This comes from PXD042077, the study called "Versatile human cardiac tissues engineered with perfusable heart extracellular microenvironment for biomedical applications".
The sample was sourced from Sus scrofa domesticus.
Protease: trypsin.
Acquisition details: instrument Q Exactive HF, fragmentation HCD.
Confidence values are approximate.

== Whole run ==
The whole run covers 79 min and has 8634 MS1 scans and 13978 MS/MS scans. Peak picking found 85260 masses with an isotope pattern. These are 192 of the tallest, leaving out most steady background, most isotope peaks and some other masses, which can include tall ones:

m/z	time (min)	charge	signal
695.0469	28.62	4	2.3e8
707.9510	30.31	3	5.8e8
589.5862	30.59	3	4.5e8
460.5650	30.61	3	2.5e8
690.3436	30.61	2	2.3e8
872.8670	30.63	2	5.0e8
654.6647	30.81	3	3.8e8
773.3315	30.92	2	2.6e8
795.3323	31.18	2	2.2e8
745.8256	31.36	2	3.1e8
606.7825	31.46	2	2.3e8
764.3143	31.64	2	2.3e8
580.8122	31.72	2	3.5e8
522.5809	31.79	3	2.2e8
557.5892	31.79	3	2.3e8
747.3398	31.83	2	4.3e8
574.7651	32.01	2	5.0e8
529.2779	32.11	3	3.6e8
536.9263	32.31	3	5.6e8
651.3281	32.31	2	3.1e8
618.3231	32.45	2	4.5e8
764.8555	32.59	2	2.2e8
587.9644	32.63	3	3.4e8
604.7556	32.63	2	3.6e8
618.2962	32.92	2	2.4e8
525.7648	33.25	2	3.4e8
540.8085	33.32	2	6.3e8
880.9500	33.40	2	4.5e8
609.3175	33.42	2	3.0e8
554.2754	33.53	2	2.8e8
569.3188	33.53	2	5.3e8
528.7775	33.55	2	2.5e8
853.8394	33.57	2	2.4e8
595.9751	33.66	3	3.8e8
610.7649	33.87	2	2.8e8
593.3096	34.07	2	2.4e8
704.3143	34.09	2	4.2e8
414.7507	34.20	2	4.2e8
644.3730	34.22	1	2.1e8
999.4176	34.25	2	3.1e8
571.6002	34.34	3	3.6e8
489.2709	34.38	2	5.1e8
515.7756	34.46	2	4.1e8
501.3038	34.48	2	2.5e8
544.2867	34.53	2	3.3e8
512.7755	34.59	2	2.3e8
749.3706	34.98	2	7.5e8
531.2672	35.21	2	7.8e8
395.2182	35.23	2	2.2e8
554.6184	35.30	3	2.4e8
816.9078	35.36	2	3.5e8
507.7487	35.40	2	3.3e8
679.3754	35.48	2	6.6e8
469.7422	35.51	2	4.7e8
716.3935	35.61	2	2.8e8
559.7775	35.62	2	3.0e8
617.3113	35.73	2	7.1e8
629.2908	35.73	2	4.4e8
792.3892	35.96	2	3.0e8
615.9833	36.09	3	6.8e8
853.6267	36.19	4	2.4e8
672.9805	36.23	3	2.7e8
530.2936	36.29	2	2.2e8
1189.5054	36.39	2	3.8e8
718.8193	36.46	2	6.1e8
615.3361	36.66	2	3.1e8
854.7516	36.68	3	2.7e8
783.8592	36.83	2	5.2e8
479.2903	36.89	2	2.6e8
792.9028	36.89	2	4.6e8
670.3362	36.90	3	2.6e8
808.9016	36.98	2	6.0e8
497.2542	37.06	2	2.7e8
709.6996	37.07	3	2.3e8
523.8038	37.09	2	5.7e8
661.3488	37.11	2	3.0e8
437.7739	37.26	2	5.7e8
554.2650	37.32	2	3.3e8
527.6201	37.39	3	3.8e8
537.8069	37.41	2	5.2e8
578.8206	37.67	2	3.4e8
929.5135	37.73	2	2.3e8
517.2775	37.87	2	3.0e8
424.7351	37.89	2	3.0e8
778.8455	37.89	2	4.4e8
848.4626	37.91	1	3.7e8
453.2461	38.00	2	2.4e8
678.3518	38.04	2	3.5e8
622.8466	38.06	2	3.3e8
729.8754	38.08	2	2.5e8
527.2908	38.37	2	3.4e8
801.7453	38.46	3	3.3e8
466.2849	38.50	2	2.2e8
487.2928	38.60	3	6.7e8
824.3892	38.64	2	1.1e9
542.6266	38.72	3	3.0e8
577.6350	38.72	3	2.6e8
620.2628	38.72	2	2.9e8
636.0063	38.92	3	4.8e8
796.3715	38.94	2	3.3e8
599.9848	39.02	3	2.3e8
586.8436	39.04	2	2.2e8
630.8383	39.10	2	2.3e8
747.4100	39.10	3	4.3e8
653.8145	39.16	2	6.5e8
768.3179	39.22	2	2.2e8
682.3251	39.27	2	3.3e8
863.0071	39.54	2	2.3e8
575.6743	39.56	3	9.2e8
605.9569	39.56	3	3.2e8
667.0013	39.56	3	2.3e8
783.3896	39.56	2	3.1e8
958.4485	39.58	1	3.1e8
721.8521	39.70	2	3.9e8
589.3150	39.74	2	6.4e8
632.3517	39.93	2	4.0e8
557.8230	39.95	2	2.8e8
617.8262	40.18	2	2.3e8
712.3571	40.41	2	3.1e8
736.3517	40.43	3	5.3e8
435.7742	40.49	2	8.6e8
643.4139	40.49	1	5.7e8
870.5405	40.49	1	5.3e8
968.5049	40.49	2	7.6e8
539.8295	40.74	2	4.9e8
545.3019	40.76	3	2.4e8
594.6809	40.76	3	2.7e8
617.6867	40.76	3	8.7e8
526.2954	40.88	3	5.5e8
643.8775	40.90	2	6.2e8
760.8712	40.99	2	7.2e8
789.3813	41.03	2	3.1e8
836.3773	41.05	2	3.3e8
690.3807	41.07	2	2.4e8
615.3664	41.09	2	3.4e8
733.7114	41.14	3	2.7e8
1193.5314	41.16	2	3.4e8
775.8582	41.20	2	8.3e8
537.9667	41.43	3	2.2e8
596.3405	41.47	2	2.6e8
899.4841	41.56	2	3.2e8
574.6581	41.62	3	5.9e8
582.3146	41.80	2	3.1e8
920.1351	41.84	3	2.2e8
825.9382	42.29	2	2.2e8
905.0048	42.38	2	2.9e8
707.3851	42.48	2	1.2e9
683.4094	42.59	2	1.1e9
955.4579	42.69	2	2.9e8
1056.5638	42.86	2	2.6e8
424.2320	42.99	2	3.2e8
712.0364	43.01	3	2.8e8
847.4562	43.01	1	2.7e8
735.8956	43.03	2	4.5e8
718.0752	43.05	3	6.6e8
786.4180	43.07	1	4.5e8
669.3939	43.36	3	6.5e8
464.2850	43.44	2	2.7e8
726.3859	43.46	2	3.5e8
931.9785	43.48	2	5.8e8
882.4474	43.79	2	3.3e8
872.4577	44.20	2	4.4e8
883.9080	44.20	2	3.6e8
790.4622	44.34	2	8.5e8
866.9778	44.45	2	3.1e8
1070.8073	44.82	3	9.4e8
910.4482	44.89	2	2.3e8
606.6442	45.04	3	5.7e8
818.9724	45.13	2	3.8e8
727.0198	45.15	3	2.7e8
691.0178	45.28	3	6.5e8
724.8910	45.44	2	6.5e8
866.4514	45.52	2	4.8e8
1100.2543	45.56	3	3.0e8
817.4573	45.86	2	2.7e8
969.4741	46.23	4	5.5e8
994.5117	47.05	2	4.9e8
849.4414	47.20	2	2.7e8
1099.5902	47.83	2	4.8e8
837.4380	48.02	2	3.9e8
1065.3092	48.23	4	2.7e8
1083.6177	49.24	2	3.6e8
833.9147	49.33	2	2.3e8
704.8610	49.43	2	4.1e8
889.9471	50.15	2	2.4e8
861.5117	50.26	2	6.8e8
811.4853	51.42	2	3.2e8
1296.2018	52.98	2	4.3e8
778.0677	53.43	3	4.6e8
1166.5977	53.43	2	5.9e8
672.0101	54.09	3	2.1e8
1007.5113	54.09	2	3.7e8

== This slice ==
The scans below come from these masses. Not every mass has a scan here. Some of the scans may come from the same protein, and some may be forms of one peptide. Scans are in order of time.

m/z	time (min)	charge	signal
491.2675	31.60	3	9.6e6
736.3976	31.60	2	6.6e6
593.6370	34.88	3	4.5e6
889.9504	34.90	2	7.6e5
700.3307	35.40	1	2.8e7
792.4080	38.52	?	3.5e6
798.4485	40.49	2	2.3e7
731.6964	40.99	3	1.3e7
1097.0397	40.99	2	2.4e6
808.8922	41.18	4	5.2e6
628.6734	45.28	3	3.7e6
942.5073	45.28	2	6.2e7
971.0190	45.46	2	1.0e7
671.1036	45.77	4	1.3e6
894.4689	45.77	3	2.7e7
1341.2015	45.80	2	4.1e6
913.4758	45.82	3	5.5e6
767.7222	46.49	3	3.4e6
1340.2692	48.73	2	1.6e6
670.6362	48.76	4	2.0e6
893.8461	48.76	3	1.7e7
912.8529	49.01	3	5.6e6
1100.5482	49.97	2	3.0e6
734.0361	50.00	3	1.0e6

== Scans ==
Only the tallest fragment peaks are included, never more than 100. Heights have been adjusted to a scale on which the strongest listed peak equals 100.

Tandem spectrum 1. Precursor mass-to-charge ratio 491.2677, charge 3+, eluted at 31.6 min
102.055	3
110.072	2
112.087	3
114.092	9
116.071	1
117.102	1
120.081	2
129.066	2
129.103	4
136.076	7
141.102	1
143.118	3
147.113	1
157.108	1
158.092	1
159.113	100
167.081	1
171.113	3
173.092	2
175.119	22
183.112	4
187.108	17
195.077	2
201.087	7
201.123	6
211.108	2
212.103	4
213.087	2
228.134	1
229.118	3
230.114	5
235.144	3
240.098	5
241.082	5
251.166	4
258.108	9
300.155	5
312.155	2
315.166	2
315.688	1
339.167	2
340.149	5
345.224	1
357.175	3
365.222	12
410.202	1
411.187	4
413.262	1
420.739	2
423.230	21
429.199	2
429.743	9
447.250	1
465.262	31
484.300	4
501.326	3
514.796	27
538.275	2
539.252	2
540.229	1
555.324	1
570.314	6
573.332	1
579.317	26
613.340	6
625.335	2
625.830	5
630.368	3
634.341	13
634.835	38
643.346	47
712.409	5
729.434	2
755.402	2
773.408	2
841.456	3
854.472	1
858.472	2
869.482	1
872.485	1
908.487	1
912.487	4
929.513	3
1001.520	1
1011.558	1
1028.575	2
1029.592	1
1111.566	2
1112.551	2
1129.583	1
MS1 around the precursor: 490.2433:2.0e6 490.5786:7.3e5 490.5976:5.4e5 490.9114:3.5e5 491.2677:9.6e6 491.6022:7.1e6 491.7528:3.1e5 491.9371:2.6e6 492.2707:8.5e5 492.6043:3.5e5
Interpretation: SVQEVAEVEAVRR
Match confidence: secure, 99%
Other candidates: none
Fragment ions: 102.055 = Imm-E | 112.087 = Imm-R-NH3 | 143.118 = int(VA-CO) | 157.108 = y1-H2O+ | 158.092 = y1-NH3+ | 159.113 = a2+ | 171.113 = int(VA) | 173.092 = int(AE-CO) | 175.119 = y1+ | 187.108 = b2+ | 201.087 = int(AE) | 201.123 = int(EV-CO) | 211.108 = int(EV-H2O) | 228.134 = int(VQ) | 229.118 = int(EV) | 230.114 = int(QE-CO) | 240.098 = int(QE-H2O) | 251.166 = y4++ | 258.108 = int(QE) | 300.155 = int(EVA) | 315.166 = b3+ | 315.688 = y5++ | 339.167 = int(VQE-H2O) | 357.175 = int(VQE) | 365.222 = y6++ | 413.262 = y3-NH3+ | 420.739 = y7-H2O++ | 429.199 = int(EVAE) | 429.743 = y7++ | 465.262 = y8++ | 484.300 = y4-NH3+ | 501.326 = y4+ | 514.796 = y9++ | 570.314 = y10-H2O++ | 579.317 = y10++ | 613.340 = y5-NH3+ | 630.368 = y5+ | 634.341 = y11-H2O++ | 634.835 = y11-NH3++ | 643.346 = y11++ | 712.409 = y6-NH3+ | 729.434 = y6+ | 841.456 = y7-NH3+ | 858.472 = y7+ | 912.487 = y8-NH3+ | 929.513 = y8+ | 1011.558 = y9-NH3+ | 1028.575 = y9+

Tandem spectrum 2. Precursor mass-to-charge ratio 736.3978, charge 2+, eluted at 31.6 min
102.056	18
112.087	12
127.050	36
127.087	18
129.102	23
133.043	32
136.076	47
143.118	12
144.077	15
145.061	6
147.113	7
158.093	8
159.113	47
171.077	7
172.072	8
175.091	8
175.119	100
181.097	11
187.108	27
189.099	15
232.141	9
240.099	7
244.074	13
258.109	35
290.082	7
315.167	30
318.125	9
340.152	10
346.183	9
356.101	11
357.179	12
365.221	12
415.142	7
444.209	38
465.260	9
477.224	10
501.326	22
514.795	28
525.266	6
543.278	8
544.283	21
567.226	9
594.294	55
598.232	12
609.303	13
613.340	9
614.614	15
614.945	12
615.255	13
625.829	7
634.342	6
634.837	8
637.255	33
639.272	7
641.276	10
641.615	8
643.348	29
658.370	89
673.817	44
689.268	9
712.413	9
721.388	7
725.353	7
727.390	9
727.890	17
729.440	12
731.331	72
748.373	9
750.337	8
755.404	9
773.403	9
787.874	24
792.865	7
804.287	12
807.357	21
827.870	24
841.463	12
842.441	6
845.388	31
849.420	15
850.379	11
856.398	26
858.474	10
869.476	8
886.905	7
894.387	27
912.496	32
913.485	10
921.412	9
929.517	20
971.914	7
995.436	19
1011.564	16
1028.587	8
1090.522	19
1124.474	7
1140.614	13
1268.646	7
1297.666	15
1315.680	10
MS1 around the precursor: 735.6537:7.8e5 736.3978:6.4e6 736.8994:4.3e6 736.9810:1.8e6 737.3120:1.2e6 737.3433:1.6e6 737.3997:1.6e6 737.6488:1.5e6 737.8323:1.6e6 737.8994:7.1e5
The same neutral mass as scan 1, in a different charge state and at about the same time. Recurring here: scan 1's y6+, y6++, y7+, y8+, y8++, y9+, y9++ and y11++.
Interpretation: SVQEVAEVEAVRR
Match confidence: secure, 99%
Other candidates: none
Fragment ions: 102.056 = Imm-E | 112.087 = Imm-R-NH3 | 158.093 = y1-NH3+ | 159.113 = a2+ | 175.119 = y1+ | 187.108 = b2+ | 315.167 = b3+ | 357.179 = int(VQE) | 365.221 = y6++ | 444.209 = b4+ | 465.260 = y8++ | 501.326 = y4+ | 514.795 = y9++ | 525.266 = b5-H2O+ | 543.278 = b5+ | 613.340 = y5-NH3+ | 634.342 = y11-H2O++ | 634.837 = y11-NH3++ | 643.348 = y11++ | 712.413 = y6-NH3+ | 725.353 = b7-H2O+ | 727.390 = precursor-H2O++ | 727.890 = precursor-NH3++ | 729.440 = y6+ | 858.474 = y7+ | 912.496 = y8-NH3+ | 929.517 = y8+ | 1011.564 = y9-NH3+ | 1028.587 = y9+ | 1297.666 = b12+

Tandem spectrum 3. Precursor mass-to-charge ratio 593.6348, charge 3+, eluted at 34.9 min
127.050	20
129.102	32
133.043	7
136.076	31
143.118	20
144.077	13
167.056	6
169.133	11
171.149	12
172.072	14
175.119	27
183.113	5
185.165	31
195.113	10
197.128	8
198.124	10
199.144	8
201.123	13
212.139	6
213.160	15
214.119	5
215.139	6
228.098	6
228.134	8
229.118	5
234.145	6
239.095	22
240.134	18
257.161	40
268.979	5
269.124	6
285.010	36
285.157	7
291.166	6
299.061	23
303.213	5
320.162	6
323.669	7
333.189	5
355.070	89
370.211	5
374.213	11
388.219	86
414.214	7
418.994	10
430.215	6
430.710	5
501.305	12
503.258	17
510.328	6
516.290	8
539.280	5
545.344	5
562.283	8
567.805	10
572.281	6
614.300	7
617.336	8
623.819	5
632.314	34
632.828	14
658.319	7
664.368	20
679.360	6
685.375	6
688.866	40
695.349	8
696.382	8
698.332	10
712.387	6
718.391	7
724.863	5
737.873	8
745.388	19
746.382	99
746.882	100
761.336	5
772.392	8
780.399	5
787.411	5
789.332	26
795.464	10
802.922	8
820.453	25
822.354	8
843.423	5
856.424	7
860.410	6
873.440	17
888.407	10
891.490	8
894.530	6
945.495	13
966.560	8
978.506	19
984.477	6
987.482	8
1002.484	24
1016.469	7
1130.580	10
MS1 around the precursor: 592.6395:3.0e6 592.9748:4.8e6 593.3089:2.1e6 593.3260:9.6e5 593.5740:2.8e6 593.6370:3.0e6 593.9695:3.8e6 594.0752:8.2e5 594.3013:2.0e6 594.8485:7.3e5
Interpretation: YLHGTGC[Carbamidomethyl]VAGVYLPGSK
Match confidence: secure, 99%
Other candidates: none
Fragment ions: 129.102 = y1-H2O+ | 133.043 = Imm-C(cam) | 136.076 = Imm-Y | 234.145 = y2+ | 291.166 = y3+ | 370.211 = y4-H2O+ | 388.219 = y4+ | 414.214 = b3+ | 501.305 = y5+ | 539.280 = y16+++ | 572.281 = b5+ | 664.368 = y6+ | 761.336 = a7+ | 789.332 = b7+ | 820.453 = y8+ | 860.410 = a8+ | 888.407 = b8+ | 891.490 = y9+ | 1016.469 = b10+

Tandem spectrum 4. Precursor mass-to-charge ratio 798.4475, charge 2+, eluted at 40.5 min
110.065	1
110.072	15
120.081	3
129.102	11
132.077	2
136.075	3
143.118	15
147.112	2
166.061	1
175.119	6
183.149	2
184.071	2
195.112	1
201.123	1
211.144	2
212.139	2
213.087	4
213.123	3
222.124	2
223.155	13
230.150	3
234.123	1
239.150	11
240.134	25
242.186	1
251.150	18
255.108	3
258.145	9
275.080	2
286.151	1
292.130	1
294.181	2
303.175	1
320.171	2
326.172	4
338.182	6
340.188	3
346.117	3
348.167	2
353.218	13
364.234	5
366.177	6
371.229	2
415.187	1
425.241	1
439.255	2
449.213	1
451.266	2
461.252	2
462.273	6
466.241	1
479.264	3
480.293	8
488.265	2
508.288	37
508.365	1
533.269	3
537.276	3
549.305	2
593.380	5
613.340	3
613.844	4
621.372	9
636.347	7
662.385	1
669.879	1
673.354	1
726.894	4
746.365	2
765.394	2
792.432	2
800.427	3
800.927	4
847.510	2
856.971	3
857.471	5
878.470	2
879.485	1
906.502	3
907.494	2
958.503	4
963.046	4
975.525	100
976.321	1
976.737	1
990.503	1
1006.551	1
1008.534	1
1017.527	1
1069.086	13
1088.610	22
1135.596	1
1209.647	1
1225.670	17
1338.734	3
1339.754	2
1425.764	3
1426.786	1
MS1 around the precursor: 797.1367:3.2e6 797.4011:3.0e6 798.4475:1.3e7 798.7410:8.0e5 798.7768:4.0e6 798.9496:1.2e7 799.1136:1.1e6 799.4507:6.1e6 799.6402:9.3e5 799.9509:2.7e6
Interpretation: [Carbamidomethyl]-LSIHLPLEVAYQR
Match confidence: favoured, 75%
Other candidates: none
Fragment ions: 110.072 = Imm-H | 136.075 = Imm-Y | 143.118 = a1+ | 175.119 = y1+ | 183.149 = int(LP-CO) | 201.123 = int(SI) | 211.144 = int(LP) | 223.155 = int(IH-CO) | 230.150 = a2+ | 240.134 = b2-H2O+ | 251.150 = int(IH) | 258.145 = b2+ | 286.151 = y2-NH3+ | 292.130 = int(YQ) | 303.175 = y2+ | 320.171 = int(SIH-H2O) | 338.182 = int(SIH) | 340.188 = int(PLE) | 353.218 = b3-H2O+ | 364.234 = int(IHL) | 371.229 = b3+ | 439.255 = int(PLEV) | 449.213 = y3-NH3+ | 451.266 = int(SIHL) | 466.241 = y3+ | 479.264 = y8-H2O++ | 480.293 = a4+ | 488.265 = y8++ | 508.288 = b4+ | 537.276 = y4+ | 593.380 = a5+ | 613.340 = y10++ | 613.844 = y10++ M+1 | 621.372 = b5+ | 636.347 = y5+ | 669.879 = y11++ | 673.354 = int(PLEVAY) | 765.394 = y6+ | 878.470 = y7+ | 958.503 = y8-NH3+ | 975.525 = y8+ | 1088.610 = y9+ | 1225.670 = y10+

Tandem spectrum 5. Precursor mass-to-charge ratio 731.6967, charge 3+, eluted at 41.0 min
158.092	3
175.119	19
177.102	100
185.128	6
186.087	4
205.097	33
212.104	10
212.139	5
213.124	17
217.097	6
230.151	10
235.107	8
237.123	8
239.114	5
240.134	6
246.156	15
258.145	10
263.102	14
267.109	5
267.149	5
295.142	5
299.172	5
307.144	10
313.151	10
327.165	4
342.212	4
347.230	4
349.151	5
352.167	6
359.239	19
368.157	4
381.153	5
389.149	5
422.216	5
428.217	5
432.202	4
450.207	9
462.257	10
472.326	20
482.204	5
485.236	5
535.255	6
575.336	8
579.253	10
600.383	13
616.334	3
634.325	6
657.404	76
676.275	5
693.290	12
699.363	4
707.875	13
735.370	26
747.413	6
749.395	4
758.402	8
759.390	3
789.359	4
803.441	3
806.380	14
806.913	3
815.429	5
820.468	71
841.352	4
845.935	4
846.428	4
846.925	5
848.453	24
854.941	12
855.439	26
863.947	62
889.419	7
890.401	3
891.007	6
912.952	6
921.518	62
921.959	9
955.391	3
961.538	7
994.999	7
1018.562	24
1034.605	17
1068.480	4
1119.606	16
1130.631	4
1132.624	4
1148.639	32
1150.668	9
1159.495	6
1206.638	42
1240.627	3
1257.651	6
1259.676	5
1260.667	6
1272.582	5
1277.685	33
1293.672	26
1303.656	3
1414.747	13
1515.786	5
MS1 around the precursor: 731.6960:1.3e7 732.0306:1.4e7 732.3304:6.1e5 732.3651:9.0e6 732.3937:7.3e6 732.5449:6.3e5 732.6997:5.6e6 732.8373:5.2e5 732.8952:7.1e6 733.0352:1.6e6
Interpretation: GFFDPNTHENLTYGQLLAR
Match confidence: secure, 99%
Other candidates: none
Fragment ions: 158.092 = y1-NH3+ | 175.119 = y1+ | 177.102 = a2+ | 185.128 = int(LA) | 186.087 = int(GQ) | 205.097 = b2+ | 212.104 = int(PN) | 235.107 = int(FD-CO) | 239.114 = int(TH) | 246.156 = y2+ | 263.102 = int(FD) | 267.109 = int(HE) | 267.149 = int(FF-CO) | 295.142 = int(FF) | 299.172 = int(GQL) | 313.151 = int(PNT) | 342.212 = y3-NH3+ | 349.151 = int(YGQ) | 352.167 = b3+ | 359.239 = y3+ | 368.157 = int(THE) | 381.153 = int(HEN) | 450.207 = int(PNTH) | 472.326 = y4+ | 579.253 = int(PNTHE) | 600.383 = y5+ | 657.404 = y6+ | 699.363 = y12-NH3++ | 707.875 = y12++ | 749.395 = y13-H2O++ | 758.402 = y13++ | 803.441 = y7-NH3+ | 806.913 = y14-NH3++ | 815.429 = y14++ | 820.468 = y7+ | 854.941 = y15-H2O++ | 855.439 = y15-NH3++ | 863.947 = y15++ | 912.952 = y16-NH3++ | 921.518 = y8+ | 994.999 = y17++ | 1034.605 = y9+ | 1130.631 = y10-H2O+ | 1148.639 = y10+ | 1159.495 = b10+ | 1259.676 = y11-H2O+ | 1260.667 = y11-NH3+ | 1272.582 = b11+ | 1277.685 = y11+ | 1414.747 = y12+ | 1515.786 = y13+

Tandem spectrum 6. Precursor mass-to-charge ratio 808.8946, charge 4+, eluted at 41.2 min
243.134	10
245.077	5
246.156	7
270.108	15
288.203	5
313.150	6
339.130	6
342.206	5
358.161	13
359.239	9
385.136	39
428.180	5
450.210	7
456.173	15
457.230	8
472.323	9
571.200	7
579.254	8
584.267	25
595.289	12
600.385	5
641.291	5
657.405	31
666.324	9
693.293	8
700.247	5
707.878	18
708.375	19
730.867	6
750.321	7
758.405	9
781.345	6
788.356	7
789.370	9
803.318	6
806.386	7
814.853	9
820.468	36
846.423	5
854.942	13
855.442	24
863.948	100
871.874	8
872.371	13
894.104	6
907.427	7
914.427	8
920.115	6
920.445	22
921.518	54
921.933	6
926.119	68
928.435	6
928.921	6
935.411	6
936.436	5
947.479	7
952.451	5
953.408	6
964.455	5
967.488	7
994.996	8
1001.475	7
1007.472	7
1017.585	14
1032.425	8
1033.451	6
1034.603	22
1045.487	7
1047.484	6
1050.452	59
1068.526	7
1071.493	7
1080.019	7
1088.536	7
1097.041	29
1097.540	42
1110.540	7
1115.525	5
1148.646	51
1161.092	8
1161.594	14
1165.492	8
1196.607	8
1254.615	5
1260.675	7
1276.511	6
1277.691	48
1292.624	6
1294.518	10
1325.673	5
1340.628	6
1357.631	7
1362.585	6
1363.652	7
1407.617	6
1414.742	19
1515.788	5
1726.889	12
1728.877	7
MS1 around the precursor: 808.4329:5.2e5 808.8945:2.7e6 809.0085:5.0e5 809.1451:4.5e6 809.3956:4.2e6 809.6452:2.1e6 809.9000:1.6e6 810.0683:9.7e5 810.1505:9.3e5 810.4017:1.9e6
Relative to scan 5, this peptide measures about 1039.48 Da heavier. Shared peaks include that scan's y10+, y11+, y12+, y12++, y13+, y13++, y15++ and y17++.
Interpretation: VLEDPGDDAKGFFDPNTHENLTYGQLLAR
Match confidence: secure, 99%
Other candidates: none
Fragment ions: 243.134 = int(LE) | 245.077 = int(ED) | 246.156 = y2+ | 270.108 = int(DPG) | 313.150 = int(PNT) | 342.206 = b3+ | 358.161 = int(LED) | 359.239 = y3+ | 385.136 = int(DPGD) | 428.180 = int(DPNT) | 450.210 = int(PNTH) | 456.173 = int(PGDDA) | 457.230 = b4+ | 472.323 = y4+ | 579.254 = int(PNTHE) | 584.267 = int(PGDDAK) | 600.385 = y5+ | 657.405 = y6+ | 693.293 = int(PNTHEN) | 707.878 = y12++ | 708.375 = y12++ M+1 | 758.405 = y13++ | 820.468 = y7+ | 854.942 = y15-H2O++ | 855.442 = y15-NH3++ | 863.948 = y15++ | 921.518 = y8+ | 926.119 = y25+++ | 964.455 = y26+++ | 994.996 = y17++ | 1007.472 = y27+++ | 1017.585 = y9-NH3+ | 1034.603 = y9+ | 1068.526 = y18++ | 1088.536 = y19-NH3++ | 1097.041 = y19++ | 1097.540 = y19++ M+1 | 1148.646 = y10+ | 1161.092 = y20++ | 1161.594 = y20++ M+1 | 1196.607 = y21++ | 1260.675 = y11-NH3+ | 1277.691 = y11+ | 1414.742 = y12+ | 1515.788 = y13+ | 1726.889 = y15+

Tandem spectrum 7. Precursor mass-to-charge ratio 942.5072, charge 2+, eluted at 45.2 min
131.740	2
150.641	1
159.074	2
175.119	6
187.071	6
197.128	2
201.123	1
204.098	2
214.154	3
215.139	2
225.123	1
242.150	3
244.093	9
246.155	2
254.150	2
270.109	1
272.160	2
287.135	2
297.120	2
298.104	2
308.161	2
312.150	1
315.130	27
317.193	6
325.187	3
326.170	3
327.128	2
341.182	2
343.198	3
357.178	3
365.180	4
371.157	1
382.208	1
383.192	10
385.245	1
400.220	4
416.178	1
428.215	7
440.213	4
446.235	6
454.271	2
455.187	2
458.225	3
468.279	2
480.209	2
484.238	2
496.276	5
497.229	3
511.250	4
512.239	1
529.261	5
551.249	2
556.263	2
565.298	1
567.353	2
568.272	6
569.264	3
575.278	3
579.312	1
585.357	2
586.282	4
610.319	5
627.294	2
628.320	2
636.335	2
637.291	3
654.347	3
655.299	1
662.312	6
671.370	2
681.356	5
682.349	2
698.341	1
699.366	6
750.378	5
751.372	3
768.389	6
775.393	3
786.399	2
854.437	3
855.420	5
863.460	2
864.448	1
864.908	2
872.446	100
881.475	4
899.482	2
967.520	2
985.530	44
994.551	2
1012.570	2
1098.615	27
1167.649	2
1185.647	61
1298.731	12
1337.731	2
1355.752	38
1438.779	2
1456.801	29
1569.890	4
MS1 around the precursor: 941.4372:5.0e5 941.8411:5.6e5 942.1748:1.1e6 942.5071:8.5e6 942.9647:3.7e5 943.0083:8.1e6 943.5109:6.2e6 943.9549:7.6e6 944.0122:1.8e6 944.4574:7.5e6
Interpretation: ADQLTGLSLLPLSEEAAR
Match confidence: secure, 99%
Other candidates: none
Fragment ions: 159.074 = a2+ | 175.119 = y1+ | 187.071 = b2+ | 197.128 = int(LT-H2O) | 201.123 = int(LS) | 214.154 = int(QL-CO) | 215.139 = int(LT) | 242.150 = int(QL) | 244.093 = int(DQ) | 246.155 = y2+ | 254.150 = int(LTG-H2O) | 272.160 = int(LTG) | 287.135 = a3+ | 297.120 = b3-H2O+ | 298.104 = b3-NH3+ | 315.130 = b3+ | 317.193 = y3+ | 325.187 = int(QLT-H2O) | 343.198 = int(QLT) | 357.178 = int(DQL) | 385.245 = int(LTGL) | 400.220 = a4+ | 428.215 = b4+ | 446.235 = y4+ | 458.225 = int(DQLT) | 511.250 = b5-H2O+ | 512.239 = b5-NH3+ | 529.261 = b5+ | 556.263 = int(PLSEE) | 568.272 = b6-H2O+ | 575.278 = y5+ | 586.282 = b6+ | 627.294 = int(PLSEEA) | 662.312 = y6+ | 671.370 = a7+ | 681.356 = b7-H2O+ | 699.366 = b7+ | 768.389 = b8-H2O+ | 775.393 = y7+ | 786.399 = b8+ | 854.437 = y8-H2O+ | 855.420 = y8-NH3+ | 872.446 = y8+ | 881.475 = b9-H2O+ | 899.482 = b9+ | 967.520 = y9-H2O+ | 985.530 = y9+ | 994.551 = b10-H2O+ | 1012.570 = b10+ | 1098.615 = y10+ | 1185.647 = y11+ | 1298.731 = y12+ | 1337.731 = y13-H2O+ | 1355.752 = y13+ | 1438.779 = b14+ | 1456.801 = y14+ | 1569.890 = y15+

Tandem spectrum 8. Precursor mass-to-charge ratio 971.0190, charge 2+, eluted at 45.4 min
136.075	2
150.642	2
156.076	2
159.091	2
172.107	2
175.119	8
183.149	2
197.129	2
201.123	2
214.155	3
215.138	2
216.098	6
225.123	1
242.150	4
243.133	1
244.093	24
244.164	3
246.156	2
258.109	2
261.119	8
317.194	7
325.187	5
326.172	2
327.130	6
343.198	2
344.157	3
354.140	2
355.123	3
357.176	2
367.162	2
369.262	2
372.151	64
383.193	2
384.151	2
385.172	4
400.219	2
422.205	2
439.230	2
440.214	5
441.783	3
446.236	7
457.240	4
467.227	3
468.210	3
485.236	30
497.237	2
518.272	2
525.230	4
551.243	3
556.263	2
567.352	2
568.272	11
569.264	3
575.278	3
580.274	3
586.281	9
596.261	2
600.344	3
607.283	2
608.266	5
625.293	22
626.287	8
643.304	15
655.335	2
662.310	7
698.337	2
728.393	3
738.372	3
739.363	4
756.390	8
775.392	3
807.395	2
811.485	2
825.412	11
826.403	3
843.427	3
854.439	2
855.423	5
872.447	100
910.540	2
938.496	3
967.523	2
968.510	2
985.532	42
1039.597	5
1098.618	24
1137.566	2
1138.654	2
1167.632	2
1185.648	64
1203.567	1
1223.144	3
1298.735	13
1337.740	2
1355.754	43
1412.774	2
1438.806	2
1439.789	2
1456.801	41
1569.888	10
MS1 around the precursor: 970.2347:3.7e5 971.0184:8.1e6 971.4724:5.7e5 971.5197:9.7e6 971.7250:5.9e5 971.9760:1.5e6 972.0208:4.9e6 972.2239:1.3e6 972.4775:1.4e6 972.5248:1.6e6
Relative to scan 7, this peptide measures about 57.02 Da heavier. The peaks in common include scan 7's y8+, y9+, y10+, y11+, y12+, y13+, y14+ and y15+. Shifted by that mass: that scan's b2+ to 244.093, b3+ to 372.151, b4+ to 485.236, b5+ to 586.281, b6+ to 643.304.
Interpretation: [Carbamidomethyl]-ADQLTGLSLLPLSEEAAR
Match confidence: uncertain, 60%
Other candidates: AD[Carbamidomethyl]QLTGLSLLPLSEEAAR (outside chance, 5%)
The peaks do not settle the modification site.
Fragment ions for the first candidate: 175.119 = y1+ | 197.129 = int(LT-H2O) | 201.123 = int(LS) | 214.155 = int(QL-CO) | 215.138 = int(LT) | 216.098 = a2+ | 242.150 = int(QL) | 244.093 = b2+ | 246.156 = y2+ | 317.194 = y3+ | 325.187 = int(QLT-H2O) | 343.198 = int(QLT) | 344.157 = a3+ | 354.140 = b3-H2O+ | 355.123 = b3-NH3+ | 357.176 = int(DQL) | 372.151 = b3+ | 400.219 = int(QLTG) | 446.236 = y4+ | 457.240 = a4+ | 467.227 = b4-H2O+ | 468.210 = b4-NH3+ | 485.236 = b4+ | 556.263 = int(PLSEE) | 568.272 = b5-H2O+ | 575.278 = y5+ | 586.281 = b5+ | 625.293 = b6-H2O+ | 643.304 = b6+ | 662.310 = y6+ | 728.393 = a7+ | 738.372 = b7-H2O+ | 739.363 = b7-NH3+ | 756.390 = b7+ | 775.392 = y7+ | 825.412 = b8-H2O+ | 843.427 = b8+ | 854.439 = y8-H2O+ | 855.423 = y8-NH3+ | 872.447 = y8+ | 938.496 = b9-H2O+ | 967.523 = y9-H2O+ | 968.510 = y9-NH3+ | 985.532 = y9+ | 1098.618 = y10+ | 1167.632 = y11-H2O+ | 1185.648 = y11+ | 1298.735 = y12+ | 1337.740 = y13-H2O+ | 1355.754 = y13+ | 1456.801 = y14+ | 1569.888 = y15+

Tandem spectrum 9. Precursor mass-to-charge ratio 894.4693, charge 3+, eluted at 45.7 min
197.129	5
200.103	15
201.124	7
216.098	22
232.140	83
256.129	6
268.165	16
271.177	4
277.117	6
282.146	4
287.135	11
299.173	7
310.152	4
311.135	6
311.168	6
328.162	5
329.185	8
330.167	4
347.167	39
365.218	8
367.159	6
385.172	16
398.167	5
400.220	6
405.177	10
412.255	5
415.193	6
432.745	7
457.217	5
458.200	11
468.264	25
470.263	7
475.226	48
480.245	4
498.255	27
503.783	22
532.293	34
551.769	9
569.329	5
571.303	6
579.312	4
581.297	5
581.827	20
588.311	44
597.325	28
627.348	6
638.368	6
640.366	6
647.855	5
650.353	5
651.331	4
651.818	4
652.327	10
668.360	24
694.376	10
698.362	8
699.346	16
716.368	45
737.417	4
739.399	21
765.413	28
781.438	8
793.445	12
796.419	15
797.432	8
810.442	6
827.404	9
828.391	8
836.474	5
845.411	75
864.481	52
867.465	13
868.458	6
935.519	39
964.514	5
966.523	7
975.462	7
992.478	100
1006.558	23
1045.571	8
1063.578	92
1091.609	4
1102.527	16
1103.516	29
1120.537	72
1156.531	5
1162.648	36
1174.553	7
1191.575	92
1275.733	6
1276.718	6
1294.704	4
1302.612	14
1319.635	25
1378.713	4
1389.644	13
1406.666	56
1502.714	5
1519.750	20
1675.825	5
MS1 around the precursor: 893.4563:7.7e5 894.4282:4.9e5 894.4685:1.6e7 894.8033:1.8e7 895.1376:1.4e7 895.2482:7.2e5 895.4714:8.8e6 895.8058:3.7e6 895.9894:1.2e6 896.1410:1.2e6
Interpretation: APVPASELVAAGVLSQAQFEQLQDGR
Match confidence: secure, 98%
Other candidates: none
Fragment ions: 197.129 = int(PV) | 200.103 = int(QA) | 201.124 = int(LS) | 216.098 = int(SQ) | 232.140 = y2+ | 256.129 = int(PAS) | 268.165 = b3+ | 277.117 = int(FE) | 287.135 = int(SQA) | 299.173 = int(VAAG) | 328.162 = int(QAQ) | 330.167 = int(SEL) | 347.167 = y3+ | 365.218 = b4+ | 385.172 = int(PASE) | 400.220 = int(LSQA) | 405.177 = int(QFE) | 415.193 = int(SQAQ) | 457.217 = y4-H2O+ | 458.200 = y4-NH3+ | 475.226 = y4+ | 498.255 = int(PASEL) | 551.769 = y9-H2O++ | 588.311 = y5+ | 597.325 = int(PASELV) | 652.327 = b7+ | 698.362 = y6-H2O+ | 699.346 = y6-NH3+ | 716.368 = y6+ | 737.417 = a8+ | 765.413 = b8+ | 827.404 = y7-H2O+ | 828.391 = y7-NH3+ | 845.411 = y7+ | 864.481 = b9+ | 935.519 = b10+ | 992.478 = y8+ | 1006.558 = b11+ | 1045.571 = b12-H2O+ | 1063.578 = b12+ | 1102.527 = y9-H2O+ | 1103.516 = y9-NH3+ | 1120.537 = y9+ | 1162.648 = b13+ | 1174.553 = y10-NH3+ | 1191.575 = y10+ | 1275.733 = b14+ | 1302.612 = y11-NH3+ | 1319.635 = y11+ | 1389.644 = y12-NH3+ | 1406.666 = y12+ | 1502.714 = y13-NH3+ | 1519.750 = y13+ | 1675.825 = y15+

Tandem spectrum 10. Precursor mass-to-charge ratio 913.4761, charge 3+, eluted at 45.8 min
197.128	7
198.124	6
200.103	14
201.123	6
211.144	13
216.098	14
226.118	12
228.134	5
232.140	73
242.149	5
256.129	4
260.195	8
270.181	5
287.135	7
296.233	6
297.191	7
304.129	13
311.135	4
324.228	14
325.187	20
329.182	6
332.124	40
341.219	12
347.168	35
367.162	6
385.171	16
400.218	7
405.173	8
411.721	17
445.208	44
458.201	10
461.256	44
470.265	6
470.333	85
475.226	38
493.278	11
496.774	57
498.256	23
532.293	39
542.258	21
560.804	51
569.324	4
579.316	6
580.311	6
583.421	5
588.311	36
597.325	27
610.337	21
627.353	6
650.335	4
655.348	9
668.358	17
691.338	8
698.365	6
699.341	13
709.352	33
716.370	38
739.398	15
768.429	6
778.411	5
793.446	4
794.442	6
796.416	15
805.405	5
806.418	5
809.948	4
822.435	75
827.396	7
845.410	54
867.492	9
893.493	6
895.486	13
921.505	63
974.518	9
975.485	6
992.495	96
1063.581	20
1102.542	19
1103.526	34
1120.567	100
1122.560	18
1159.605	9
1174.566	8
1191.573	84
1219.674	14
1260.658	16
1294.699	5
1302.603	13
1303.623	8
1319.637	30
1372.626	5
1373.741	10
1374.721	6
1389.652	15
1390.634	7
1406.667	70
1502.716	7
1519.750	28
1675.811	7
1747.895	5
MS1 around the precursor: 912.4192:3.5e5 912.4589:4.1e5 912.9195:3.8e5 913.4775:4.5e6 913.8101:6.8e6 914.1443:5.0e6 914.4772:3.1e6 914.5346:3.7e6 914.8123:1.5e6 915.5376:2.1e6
Interpretation: unknown

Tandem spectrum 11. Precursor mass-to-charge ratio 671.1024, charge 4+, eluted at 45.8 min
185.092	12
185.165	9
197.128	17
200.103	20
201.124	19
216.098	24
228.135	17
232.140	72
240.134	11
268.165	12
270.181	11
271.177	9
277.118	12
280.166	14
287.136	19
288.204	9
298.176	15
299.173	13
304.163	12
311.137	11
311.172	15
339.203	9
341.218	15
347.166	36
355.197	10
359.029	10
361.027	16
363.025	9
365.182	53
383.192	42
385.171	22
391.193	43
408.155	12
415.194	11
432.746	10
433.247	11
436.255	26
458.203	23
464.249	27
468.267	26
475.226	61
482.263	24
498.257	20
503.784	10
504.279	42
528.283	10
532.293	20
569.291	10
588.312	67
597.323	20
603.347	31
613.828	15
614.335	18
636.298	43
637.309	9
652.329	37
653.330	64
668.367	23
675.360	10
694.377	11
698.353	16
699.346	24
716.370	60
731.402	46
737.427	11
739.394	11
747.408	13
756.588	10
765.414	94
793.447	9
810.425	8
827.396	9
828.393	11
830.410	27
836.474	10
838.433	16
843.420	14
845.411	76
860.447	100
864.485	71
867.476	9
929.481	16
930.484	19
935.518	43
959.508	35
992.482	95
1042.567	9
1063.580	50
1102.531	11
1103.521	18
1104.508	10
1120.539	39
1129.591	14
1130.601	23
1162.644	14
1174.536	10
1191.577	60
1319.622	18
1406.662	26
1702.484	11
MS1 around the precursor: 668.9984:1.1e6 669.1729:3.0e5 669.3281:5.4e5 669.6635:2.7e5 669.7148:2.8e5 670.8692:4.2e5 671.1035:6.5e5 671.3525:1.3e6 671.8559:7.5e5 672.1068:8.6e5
The same neutral mass as scan 9, in a different charge state and at about the same time. Shared peaks include that scan's y5+, y6+, y7+, y8+, y9+, y10+, y11+ and y12+.
Interpretation: APVPASELVAAGVLSQAQFEQLQDGR
Match confidence: secure, 98%
Other candidates: none
Fragment ions: 197.128 = int(PV) | 200.103 = int(QA) | 201.124 = int(LS) | 216.098 = int(SQ) | 228.135 = int(AGV) | 232.140 = y2+ | 268.165 = b3+ | 270.181 = int(GVL) | 277.118 = int(FE) | 287.136 = int(SQA) | 299.173 = int(VAAG) | 341.218 = int(AGVL) | 347.166 = y3+ | 355.197 = int(VPAS) | 385.171 = int(PASE) | 415.194 = int(SQAQ) | 436.255 = b5+ | 458.203 = y4-NH3+ | 475.226 = y4+ | 498.257 = int(PASEL) | 588.312 = y5+ | 597.323 = int(PASELV) | 652.329 = b7+ | 698.353 = y6-H2O+ | 699.346 = y6-NH3+ | 716.370 = y6+ | 747.408 = b8-H2O+ | 765.414 = b8+ | 827.396 = y7-H2O+ | 828.393 = y7-NH3+ | 838.433 = y15++ | 845.411 = y7+ | 864.485 = b9+ | 935.518 = b10+ | 992.482 = y8+ | 1063.580 = b12+ | 1102.531 = y9-H2O+ | 1103.521 = y9-NH3+ | 1120.539 = y9+ | 1162.644 = b13+ | 1174.536 = y10-NH3+ | 1191.577 = y10+ | 1319.622 = y11+ | 1406.662 = y12+

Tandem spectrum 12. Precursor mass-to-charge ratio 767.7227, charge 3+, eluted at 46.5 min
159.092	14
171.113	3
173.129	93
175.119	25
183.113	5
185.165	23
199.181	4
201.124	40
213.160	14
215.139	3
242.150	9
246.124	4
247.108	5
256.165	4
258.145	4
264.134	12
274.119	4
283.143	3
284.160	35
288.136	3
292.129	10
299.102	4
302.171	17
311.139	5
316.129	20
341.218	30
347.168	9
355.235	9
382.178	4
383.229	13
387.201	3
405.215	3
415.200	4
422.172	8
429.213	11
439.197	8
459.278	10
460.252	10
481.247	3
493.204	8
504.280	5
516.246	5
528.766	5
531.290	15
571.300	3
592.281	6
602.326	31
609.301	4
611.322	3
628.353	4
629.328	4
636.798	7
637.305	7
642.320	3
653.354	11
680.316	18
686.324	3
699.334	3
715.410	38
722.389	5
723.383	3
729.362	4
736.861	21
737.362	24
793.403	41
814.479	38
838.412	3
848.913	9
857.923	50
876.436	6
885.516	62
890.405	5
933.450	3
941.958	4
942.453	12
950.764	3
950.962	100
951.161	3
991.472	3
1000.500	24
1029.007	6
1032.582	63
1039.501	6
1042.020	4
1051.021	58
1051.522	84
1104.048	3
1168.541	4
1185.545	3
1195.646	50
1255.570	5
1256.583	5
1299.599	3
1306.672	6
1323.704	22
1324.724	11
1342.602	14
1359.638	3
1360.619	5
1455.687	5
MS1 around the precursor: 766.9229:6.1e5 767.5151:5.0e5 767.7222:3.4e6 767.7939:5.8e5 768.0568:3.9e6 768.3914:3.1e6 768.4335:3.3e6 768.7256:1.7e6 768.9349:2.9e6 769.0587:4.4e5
Interpretation: TVTVWELISSEYFSAEQRR
Match confidence: secure, 99%
Other candidates: none
Fragment ions: 159.092 = Imm-W | 173.129 = a2+ | 175.119 = y1+ | 183.113 = b2-H2O+ | 201.124 = b2+ | 283.143 = int(YF-CO) | 284.160 = b3-H2O+ | 288.136 = int(WE-CO) | 302.171 = b3+ | 311.139 = int(YF) | 316.129 = int(WE) | 383.229 = b4-H2O+ | 387.201 = int(TVW) | 415.200 = int(VWE) | 429.213 = int(WEL) | 459.278 = y3+ | 516.246 = int(TVWE) | 528.766 = y8++ | 571.300 = y4-NH3+ | 636.798 = y10++ | 637.305 = y10++ M+1 | 680.316 = y11++ | 729.362 = y6-NH3+ | 736.861 = y12++ | 737.362 = y12++ M+1 | 793.403 = y13++ | 848.913 = y14-H2O++ | 857.923 = y14++ | 876.436 = y7-NH3+ | 941.958 = y15-H2O++ | 942.453 = y15-NH3++ | 950.962 = y15++ | 1000.500 = y16++ | 1039.501 = y8-NH3+ | 1042.020 = y17-H2O++ | 1051.021 = y17++ | 1051.522 = y17++ M+1 | 1168.541 = y9-NH3+ | 1255.570 = y10-NH3+ | 1256.583 = y10-NH3+ M+1 | 1342.602 = y11-NH3+ | 1359.638 = y11+ | 1455.687 = y12-NH3+
Further peaks fit a co-eluting peptide: VIQYFAVIAAIGDR, 2+, precursor 768.43. Ions: 213.160 = b2+ | 341.218 = b3+ | 347.168 = y3+ | 460.252 = y4+ | 504.280 = b4+ | 531.290 = y5+ | 602.326 = y6+ | 715.410 = y7+ | 722.389 = b6+ | 814.479 = y8+ | 885.516 = y9+ | 1032.582 = y10+ | 1195.646 = y11+ | 1323.704 = y12+

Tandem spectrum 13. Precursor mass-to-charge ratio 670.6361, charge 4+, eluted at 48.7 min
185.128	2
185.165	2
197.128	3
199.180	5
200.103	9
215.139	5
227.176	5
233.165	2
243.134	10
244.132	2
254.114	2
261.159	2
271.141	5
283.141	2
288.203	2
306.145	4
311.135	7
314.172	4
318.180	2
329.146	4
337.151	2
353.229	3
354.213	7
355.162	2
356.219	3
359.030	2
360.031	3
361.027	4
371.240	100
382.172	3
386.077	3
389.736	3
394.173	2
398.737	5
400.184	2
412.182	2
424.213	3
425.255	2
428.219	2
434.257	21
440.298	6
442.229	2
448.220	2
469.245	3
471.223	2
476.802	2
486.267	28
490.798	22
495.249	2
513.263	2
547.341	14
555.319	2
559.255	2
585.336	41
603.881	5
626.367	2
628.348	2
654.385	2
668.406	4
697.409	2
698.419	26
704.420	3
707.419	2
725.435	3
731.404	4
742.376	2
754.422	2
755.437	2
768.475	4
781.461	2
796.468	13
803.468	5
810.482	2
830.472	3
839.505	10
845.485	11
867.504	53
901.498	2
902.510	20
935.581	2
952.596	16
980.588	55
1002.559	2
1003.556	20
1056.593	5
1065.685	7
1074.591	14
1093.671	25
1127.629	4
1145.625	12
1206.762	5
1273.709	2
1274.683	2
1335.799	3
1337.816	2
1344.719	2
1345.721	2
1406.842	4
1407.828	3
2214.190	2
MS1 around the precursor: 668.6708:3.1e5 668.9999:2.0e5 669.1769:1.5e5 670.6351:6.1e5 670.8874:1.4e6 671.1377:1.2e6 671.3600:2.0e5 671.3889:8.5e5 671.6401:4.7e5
Interpretation: GLLRPSTAALLLEAQAATGFLVDPVR
Match confidence: secure, 99%
Other candidates: none
Fragment ions: 185.128 = int(AL) | 197.128 = int(PV) | 199.180 = int(LL-CO) | 200.103 = int(AQ) | 215.139 = int(LE-CO) | 227.176 = int(LL) | 233.165 = int(FL-CO) | 243.134 = int(LE) | 261.159 = int(FL) | 271.141 = int(AQA) | 306.145 = int(TGF) | 311.135 = int(EAQ-H2O) | 314.172 = int(LEA) | 318.180 = int(GFL) | 329.146 = int(EAQ) | 353.229 = y3-H2O+ | 354.213 = y3-NH3+ | 356.219 = int(LLE) | 371.240 = y3+ | 389.736 = b8-H2O++ | 398.737 = b8++ | 400.184 = int(EAQA) | 425.255 = b9-H2O++ | 434.257 = b9++ | 440.298 = b4+ | 442.229 = int(LEAQ) | 469.245 = y4-NH3+ | 486.267 = y4+ | 490.798 = b10++ | 547.341 = b11++ | 585.336 = y5+ | 603.881 = b12++ | 628.348 = y12-H2O++ | 668.406 = b13++ | 698.419 = y6+ | 707.419 = b7-H2O+ | 725.435 = b7+ | 768.475 = a8+ | 796.468 = b8+ | 803.468 = b16++ | 830.472 = b17-NH3++ | 839.505 = a9+ | 845.485 = y7+ | 867.504 = b9+ | 902.510 = y8+ | 952.596 = a10+ | 980.588 = b10+ | 1003.556 = y9+ | 1056.593 = y10-H2O+ | 1065.685 = a11+ | 1074.591 = y10+ | 1093.671 = b11+ | 1127.629 = y11-H2O+ | 1145.625 = y11+ | 1206.762 = b12+ | 1335.799 = b13+ | 1344.719 = y13+ | 1345.721 = y13+ M+1 | 1406.842 = b14+

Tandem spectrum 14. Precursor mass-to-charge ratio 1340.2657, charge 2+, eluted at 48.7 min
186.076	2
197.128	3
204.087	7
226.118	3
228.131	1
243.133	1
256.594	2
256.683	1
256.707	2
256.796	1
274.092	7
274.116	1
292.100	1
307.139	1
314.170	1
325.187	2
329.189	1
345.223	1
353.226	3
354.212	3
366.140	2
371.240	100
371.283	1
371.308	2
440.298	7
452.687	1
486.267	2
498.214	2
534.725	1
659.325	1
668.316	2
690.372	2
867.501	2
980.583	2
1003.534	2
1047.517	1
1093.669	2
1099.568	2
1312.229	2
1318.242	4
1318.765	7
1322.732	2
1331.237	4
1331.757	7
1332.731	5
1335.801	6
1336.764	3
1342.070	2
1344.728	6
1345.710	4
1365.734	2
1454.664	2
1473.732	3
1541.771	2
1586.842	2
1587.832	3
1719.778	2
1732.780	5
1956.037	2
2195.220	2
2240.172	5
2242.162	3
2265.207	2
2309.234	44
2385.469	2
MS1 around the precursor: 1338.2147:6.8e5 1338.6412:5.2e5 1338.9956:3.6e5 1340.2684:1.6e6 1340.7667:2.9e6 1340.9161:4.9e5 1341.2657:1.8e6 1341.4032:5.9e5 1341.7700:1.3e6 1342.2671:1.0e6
The same neutral mass as scan 13, in a different charge state and at about the same time. Recurring here: that scan's b4+, b9+, b10+, b11+, b13+, y3+, y4+ and y13+.
Interpretation: GLLRPSTAALLLEAQAATGFLVDPVR
Match confidence: probable, 90%
Other candidates: none
Fragment ions: 197.128 = int(PV) | 243.133 = int(LE) | 314.170 = int(LEA) | 353.226 = y3-H2O+ | 354.212 = y3-NH3+ | 371.240 = y3+ | 440.298 = b4+ | 486.267 = y4+ | 867.501 = b9+ | 980.583 = b10+ | 1093.669 = b11+ | 1318.765 = b13-NH3+ | 1331.757 = precursor-NH3++ | 1335.801 = b13+ | 1344.728 = y13+ | 1586.842 = y15+

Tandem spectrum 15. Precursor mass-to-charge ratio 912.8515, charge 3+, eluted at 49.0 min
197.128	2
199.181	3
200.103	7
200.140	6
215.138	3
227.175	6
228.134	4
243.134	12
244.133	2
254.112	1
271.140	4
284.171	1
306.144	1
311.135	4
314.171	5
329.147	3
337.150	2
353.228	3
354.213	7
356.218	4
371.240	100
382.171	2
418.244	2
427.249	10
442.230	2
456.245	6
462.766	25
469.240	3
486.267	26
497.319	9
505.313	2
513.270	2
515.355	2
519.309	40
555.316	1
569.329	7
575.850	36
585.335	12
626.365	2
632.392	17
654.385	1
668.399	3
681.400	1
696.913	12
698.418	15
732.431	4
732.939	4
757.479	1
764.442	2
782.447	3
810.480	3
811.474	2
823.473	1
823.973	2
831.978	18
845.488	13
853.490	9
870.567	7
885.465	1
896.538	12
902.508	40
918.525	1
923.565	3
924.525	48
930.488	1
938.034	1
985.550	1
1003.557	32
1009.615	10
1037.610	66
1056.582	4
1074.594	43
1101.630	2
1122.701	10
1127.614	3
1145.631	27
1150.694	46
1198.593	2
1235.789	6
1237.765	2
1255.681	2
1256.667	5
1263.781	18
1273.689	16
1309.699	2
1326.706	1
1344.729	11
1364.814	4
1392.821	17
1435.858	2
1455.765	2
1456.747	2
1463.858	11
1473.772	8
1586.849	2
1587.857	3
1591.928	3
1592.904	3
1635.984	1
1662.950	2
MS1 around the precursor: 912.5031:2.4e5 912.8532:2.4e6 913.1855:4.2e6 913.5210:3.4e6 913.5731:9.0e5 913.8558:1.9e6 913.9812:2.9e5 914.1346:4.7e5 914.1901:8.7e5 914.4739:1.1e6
Relative to scan 14, the neutral mass is about 57.02 Da heavier. The peaks in common include scan 14's y3+, y4+, y13+ and y15+. Moved by the same mass: scan 14's b4+ to 497.319, b9+ to 924.525, b10+ to 1037.610, b11+ to 1150.694, b13+ to 1392.821.
Interpretation: [Carbamidomethyl]-GLLRPSTAALLLEAQAATGFLVDPVR
Match confidence: uncertain, 55%
Other candidates: none
Fragment ions: 197.128 = int(PV) | 199.181 = int(LL-CO) | 200.103 = int(AQ) | 200.140 = a2+ | 215.138 = int(LE-CO) | 227.175 = int(LL) | 228.134 = b2+ | 243.134 = int(LE) | 271.140 = int(AQA) | 306.144 = int(TGF) | 311.135 = int(EAQ-H2O) | 314.171 = int(LEA) | 329.147 = int(EAQ) | 353.228 = y3-H2O+ | 354.213 = y3-NH3+ | 356.218 = int(LLE) | 371.240 = y3+ | 418.244 = b8-H2O++ | 427.249 = b8++ | 442.230 = int(LEAQ) | 462.766 = b9++ | 469.240 = y4-NH3+ | 486.267 = y4+ | 497.319 = b4+ | 519.309 = b10++ | 575.850 = b11++ | 585.335 = y5+ | 632.392 = b12++ | 681.400 = b6+ | 696.913 = b13++ | 698.418 = y6+ | 732.431 = b14++ | 732.939 = b14++ M+1 | 764.442 = b7-H2O+ | 782.447 = b7+ | 823.473 = b16-NH3++ | 823.973 = b16-NH3++ M+1 | 831.978 = b16++ | 845.488 = y7+ | 853.490 = b8+ | 902.508 = y8+ | 924.525 = b9+ | 985.550 = y9-H2O+ | 1003.557 = y9+ | 1009.615 = a10+ | 1037.610 = b10+ | 1056.582 = y10-H2O+ | 1074.594 = y10+ | 1122.701 = a11+ | 1127.614 = y11-H2O+ | 1145.631 = y11+ | 1150.694 = b11+ | 1235.789 = a12+ | 1255.681 = y12-H2O+ | 1256.667 = y12-NH3+ | 1263.781 = b12+ | 1273.689 = y12+ | 1326.706 = y13-H2O+ | 1344.729 = y13+ | 1392.821 = b13+ | 1435.858 = a14+ | 1455.765 = y14-H2O+ | 1456.747 = y14-NH3+ | 1463.858 = b14+ | 1473.772 = y14+ | 1586.849 = y15+ | 1587.857 = y15+ M+1 | 1591.928 = b15+ | 1662.950 = b16+

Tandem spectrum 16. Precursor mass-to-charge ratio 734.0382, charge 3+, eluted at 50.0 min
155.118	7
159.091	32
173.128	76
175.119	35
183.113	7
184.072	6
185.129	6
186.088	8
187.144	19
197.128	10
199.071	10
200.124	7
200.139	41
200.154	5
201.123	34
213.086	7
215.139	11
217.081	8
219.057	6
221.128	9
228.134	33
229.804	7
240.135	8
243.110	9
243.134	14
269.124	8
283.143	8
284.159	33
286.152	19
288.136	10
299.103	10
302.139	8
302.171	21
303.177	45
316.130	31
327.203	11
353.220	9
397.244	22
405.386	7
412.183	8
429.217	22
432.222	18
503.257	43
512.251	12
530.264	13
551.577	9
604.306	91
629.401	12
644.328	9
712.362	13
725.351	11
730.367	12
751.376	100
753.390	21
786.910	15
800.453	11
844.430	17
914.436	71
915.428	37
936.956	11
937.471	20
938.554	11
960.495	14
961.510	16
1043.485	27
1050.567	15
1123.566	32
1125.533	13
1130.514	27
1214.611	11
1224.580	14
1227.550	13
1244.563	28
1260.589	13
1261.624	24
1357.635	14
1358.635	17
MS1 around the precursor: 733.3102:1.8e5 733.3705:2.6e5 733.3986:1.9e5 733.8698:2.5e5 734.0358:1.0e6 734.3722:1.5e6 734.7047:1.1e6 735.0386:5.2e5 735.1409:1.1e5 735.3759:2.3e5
Interpretation: TVTIWELINSEYFTAEQR
Match confidence: secure, 99%
Other candidates: none
Fragment ions: 159.091 = Imm-W | 173.128 = a2+ | 175.119 = y1+ | 183.113 = b2-H2O+ | 187.144 = int(TI-CO) | 197.128 = int(TI-H2O) | 199.071 = int(SE-H2O) | 200.139 = int(IN-CO) | 201.123 = b2+ | 215.139 = int(TI) | 217.081 = int(SE) | 228.134 = int(IN) | 243.134 = int(EL) | 284.159 = b3-H2O+ | 286.152 = y2-NH3+ | 288.136 = int(WE-CO) | 302.171 = b3+ | 303.177 = y2+ | 316.130 = int(WE) | 397.244 = b4-H2O+ | 429.217 = int(IWE) | 432.222 = y3+ | 503.257 = y4+ | 530.264 = int(TIWE) | 604.306 = y5+ | 712.362 = b6-H2O+ | 730.367 = b6+ | 751.376 = y6+ | 914.436 = y7+ | 1043.485 = y8+ | 1130.514 = y9+ | 1244.563 = y10+ | 1357.635 = y11+ | 1358.635 = y11+ M+1

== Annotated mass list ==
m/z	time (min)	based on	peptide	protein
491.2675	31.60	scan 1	SVQEVAEVEAVRR	Plectin (A0A480MMV1)
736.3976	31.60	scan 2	SVQEVAEVEAVRR	Plectin (A0A480MMV1)
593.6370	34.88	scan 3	YLHGTGC[Carbamidomethyl]VAGVYLPGSK	Plectin (A0A480MMV1)
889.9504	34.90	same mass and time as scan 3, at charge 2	YLHGTGC[Carbamidomethyl]VAGVYLPGSK	Plectin (A0A480MMV1)
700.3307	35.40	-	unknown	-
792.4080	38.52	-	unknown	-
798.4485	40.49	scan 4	[Carbamidomethyl]-LSIHLPLEVAYQR (uncertain)	Plectin (A0A480MMV1), if the peptide is right
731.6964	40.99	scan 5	GFFDPNTHENLTYGQLLAR	Plectin (A0A480MMV1)
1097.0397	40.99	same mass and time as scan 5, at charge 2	GFFDPNTHENLTYGQLLAR	Plectin (A0A480MMV1)
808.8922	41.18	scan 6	VLEDPGDDAKGFFDPNTHENLTYGQLLAR	Plectin (A0A480MMV1)
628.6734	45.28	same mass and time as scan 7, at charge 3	ADQLTGLSLLPLSEEAAR	Plectin (A0A480MMV1)
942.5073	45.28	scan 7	ADQLTGLSLLPLSEEAAR	Plectin (A0A480MMV1)
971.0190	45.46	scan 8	[Carbamidomethyl]-ADQLTGLSLLPLSEEAAR (uncertain)	Plectin (A0A480MMV1), if the peptide is right
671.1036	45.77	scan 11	APVPASELVAAGVLSQAQFEQLQDGR	Plectin (A0A480MMV1)
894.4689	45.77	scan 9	APVPASELVAAGVLSQAQFEQLQDGR	Plectin (A0A480MMV1)
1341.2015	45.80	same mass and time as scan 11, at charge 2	APVPASELVAAGVLSQAQFEQLQDGR	Plectin (A0A480MMV1)
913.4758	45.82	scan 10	unknown	-
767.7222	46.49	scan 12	TVTVWELISSEYFSAEQRR	Plectin (A0A480MMV1)
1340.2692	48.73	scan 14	GLLRPSTAALLLEAQAATGFLVDPVR	Plectin (A0A480MMV1)
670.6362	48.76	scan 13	GLLRPSTAALLLEAQAATGFLVDPVR	Plectin (A0A480MMV1)
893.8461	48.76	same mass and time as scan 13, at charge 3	GLLRPSTAALLLEAQAATGFLVDPVR	Plectin (A0A480MMV1)
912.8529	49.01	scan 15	[Carbamidomethyl]-GLLRPSTAALLLEAQAATGFLVDPVR (uncertain)	Plectin (A0A480MMV1), if the peptide is right
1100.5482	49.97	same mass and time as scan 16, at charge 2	TVTIWELINSEYFTAEQR	Plectin (A0A480MMV1)
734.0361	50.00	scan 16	TVTIWELINSEYFTAEQR	Plectin (A0A480MMV1)

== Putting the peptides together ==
- Scans 1, 2, 3, 5, 6, 7, 9, 11, 12, 13, 14 and 16: 9 peptides of Plectin (A0A480MMV1). These scans cover residues 2932-2949, 3017-3029, 3212-3229, 3261-3279, 3321-3346, 3389-3414, 3512-3540 and 3696-3712 of its 4558 residues. Scans 4, 8 and 15 may belong here too.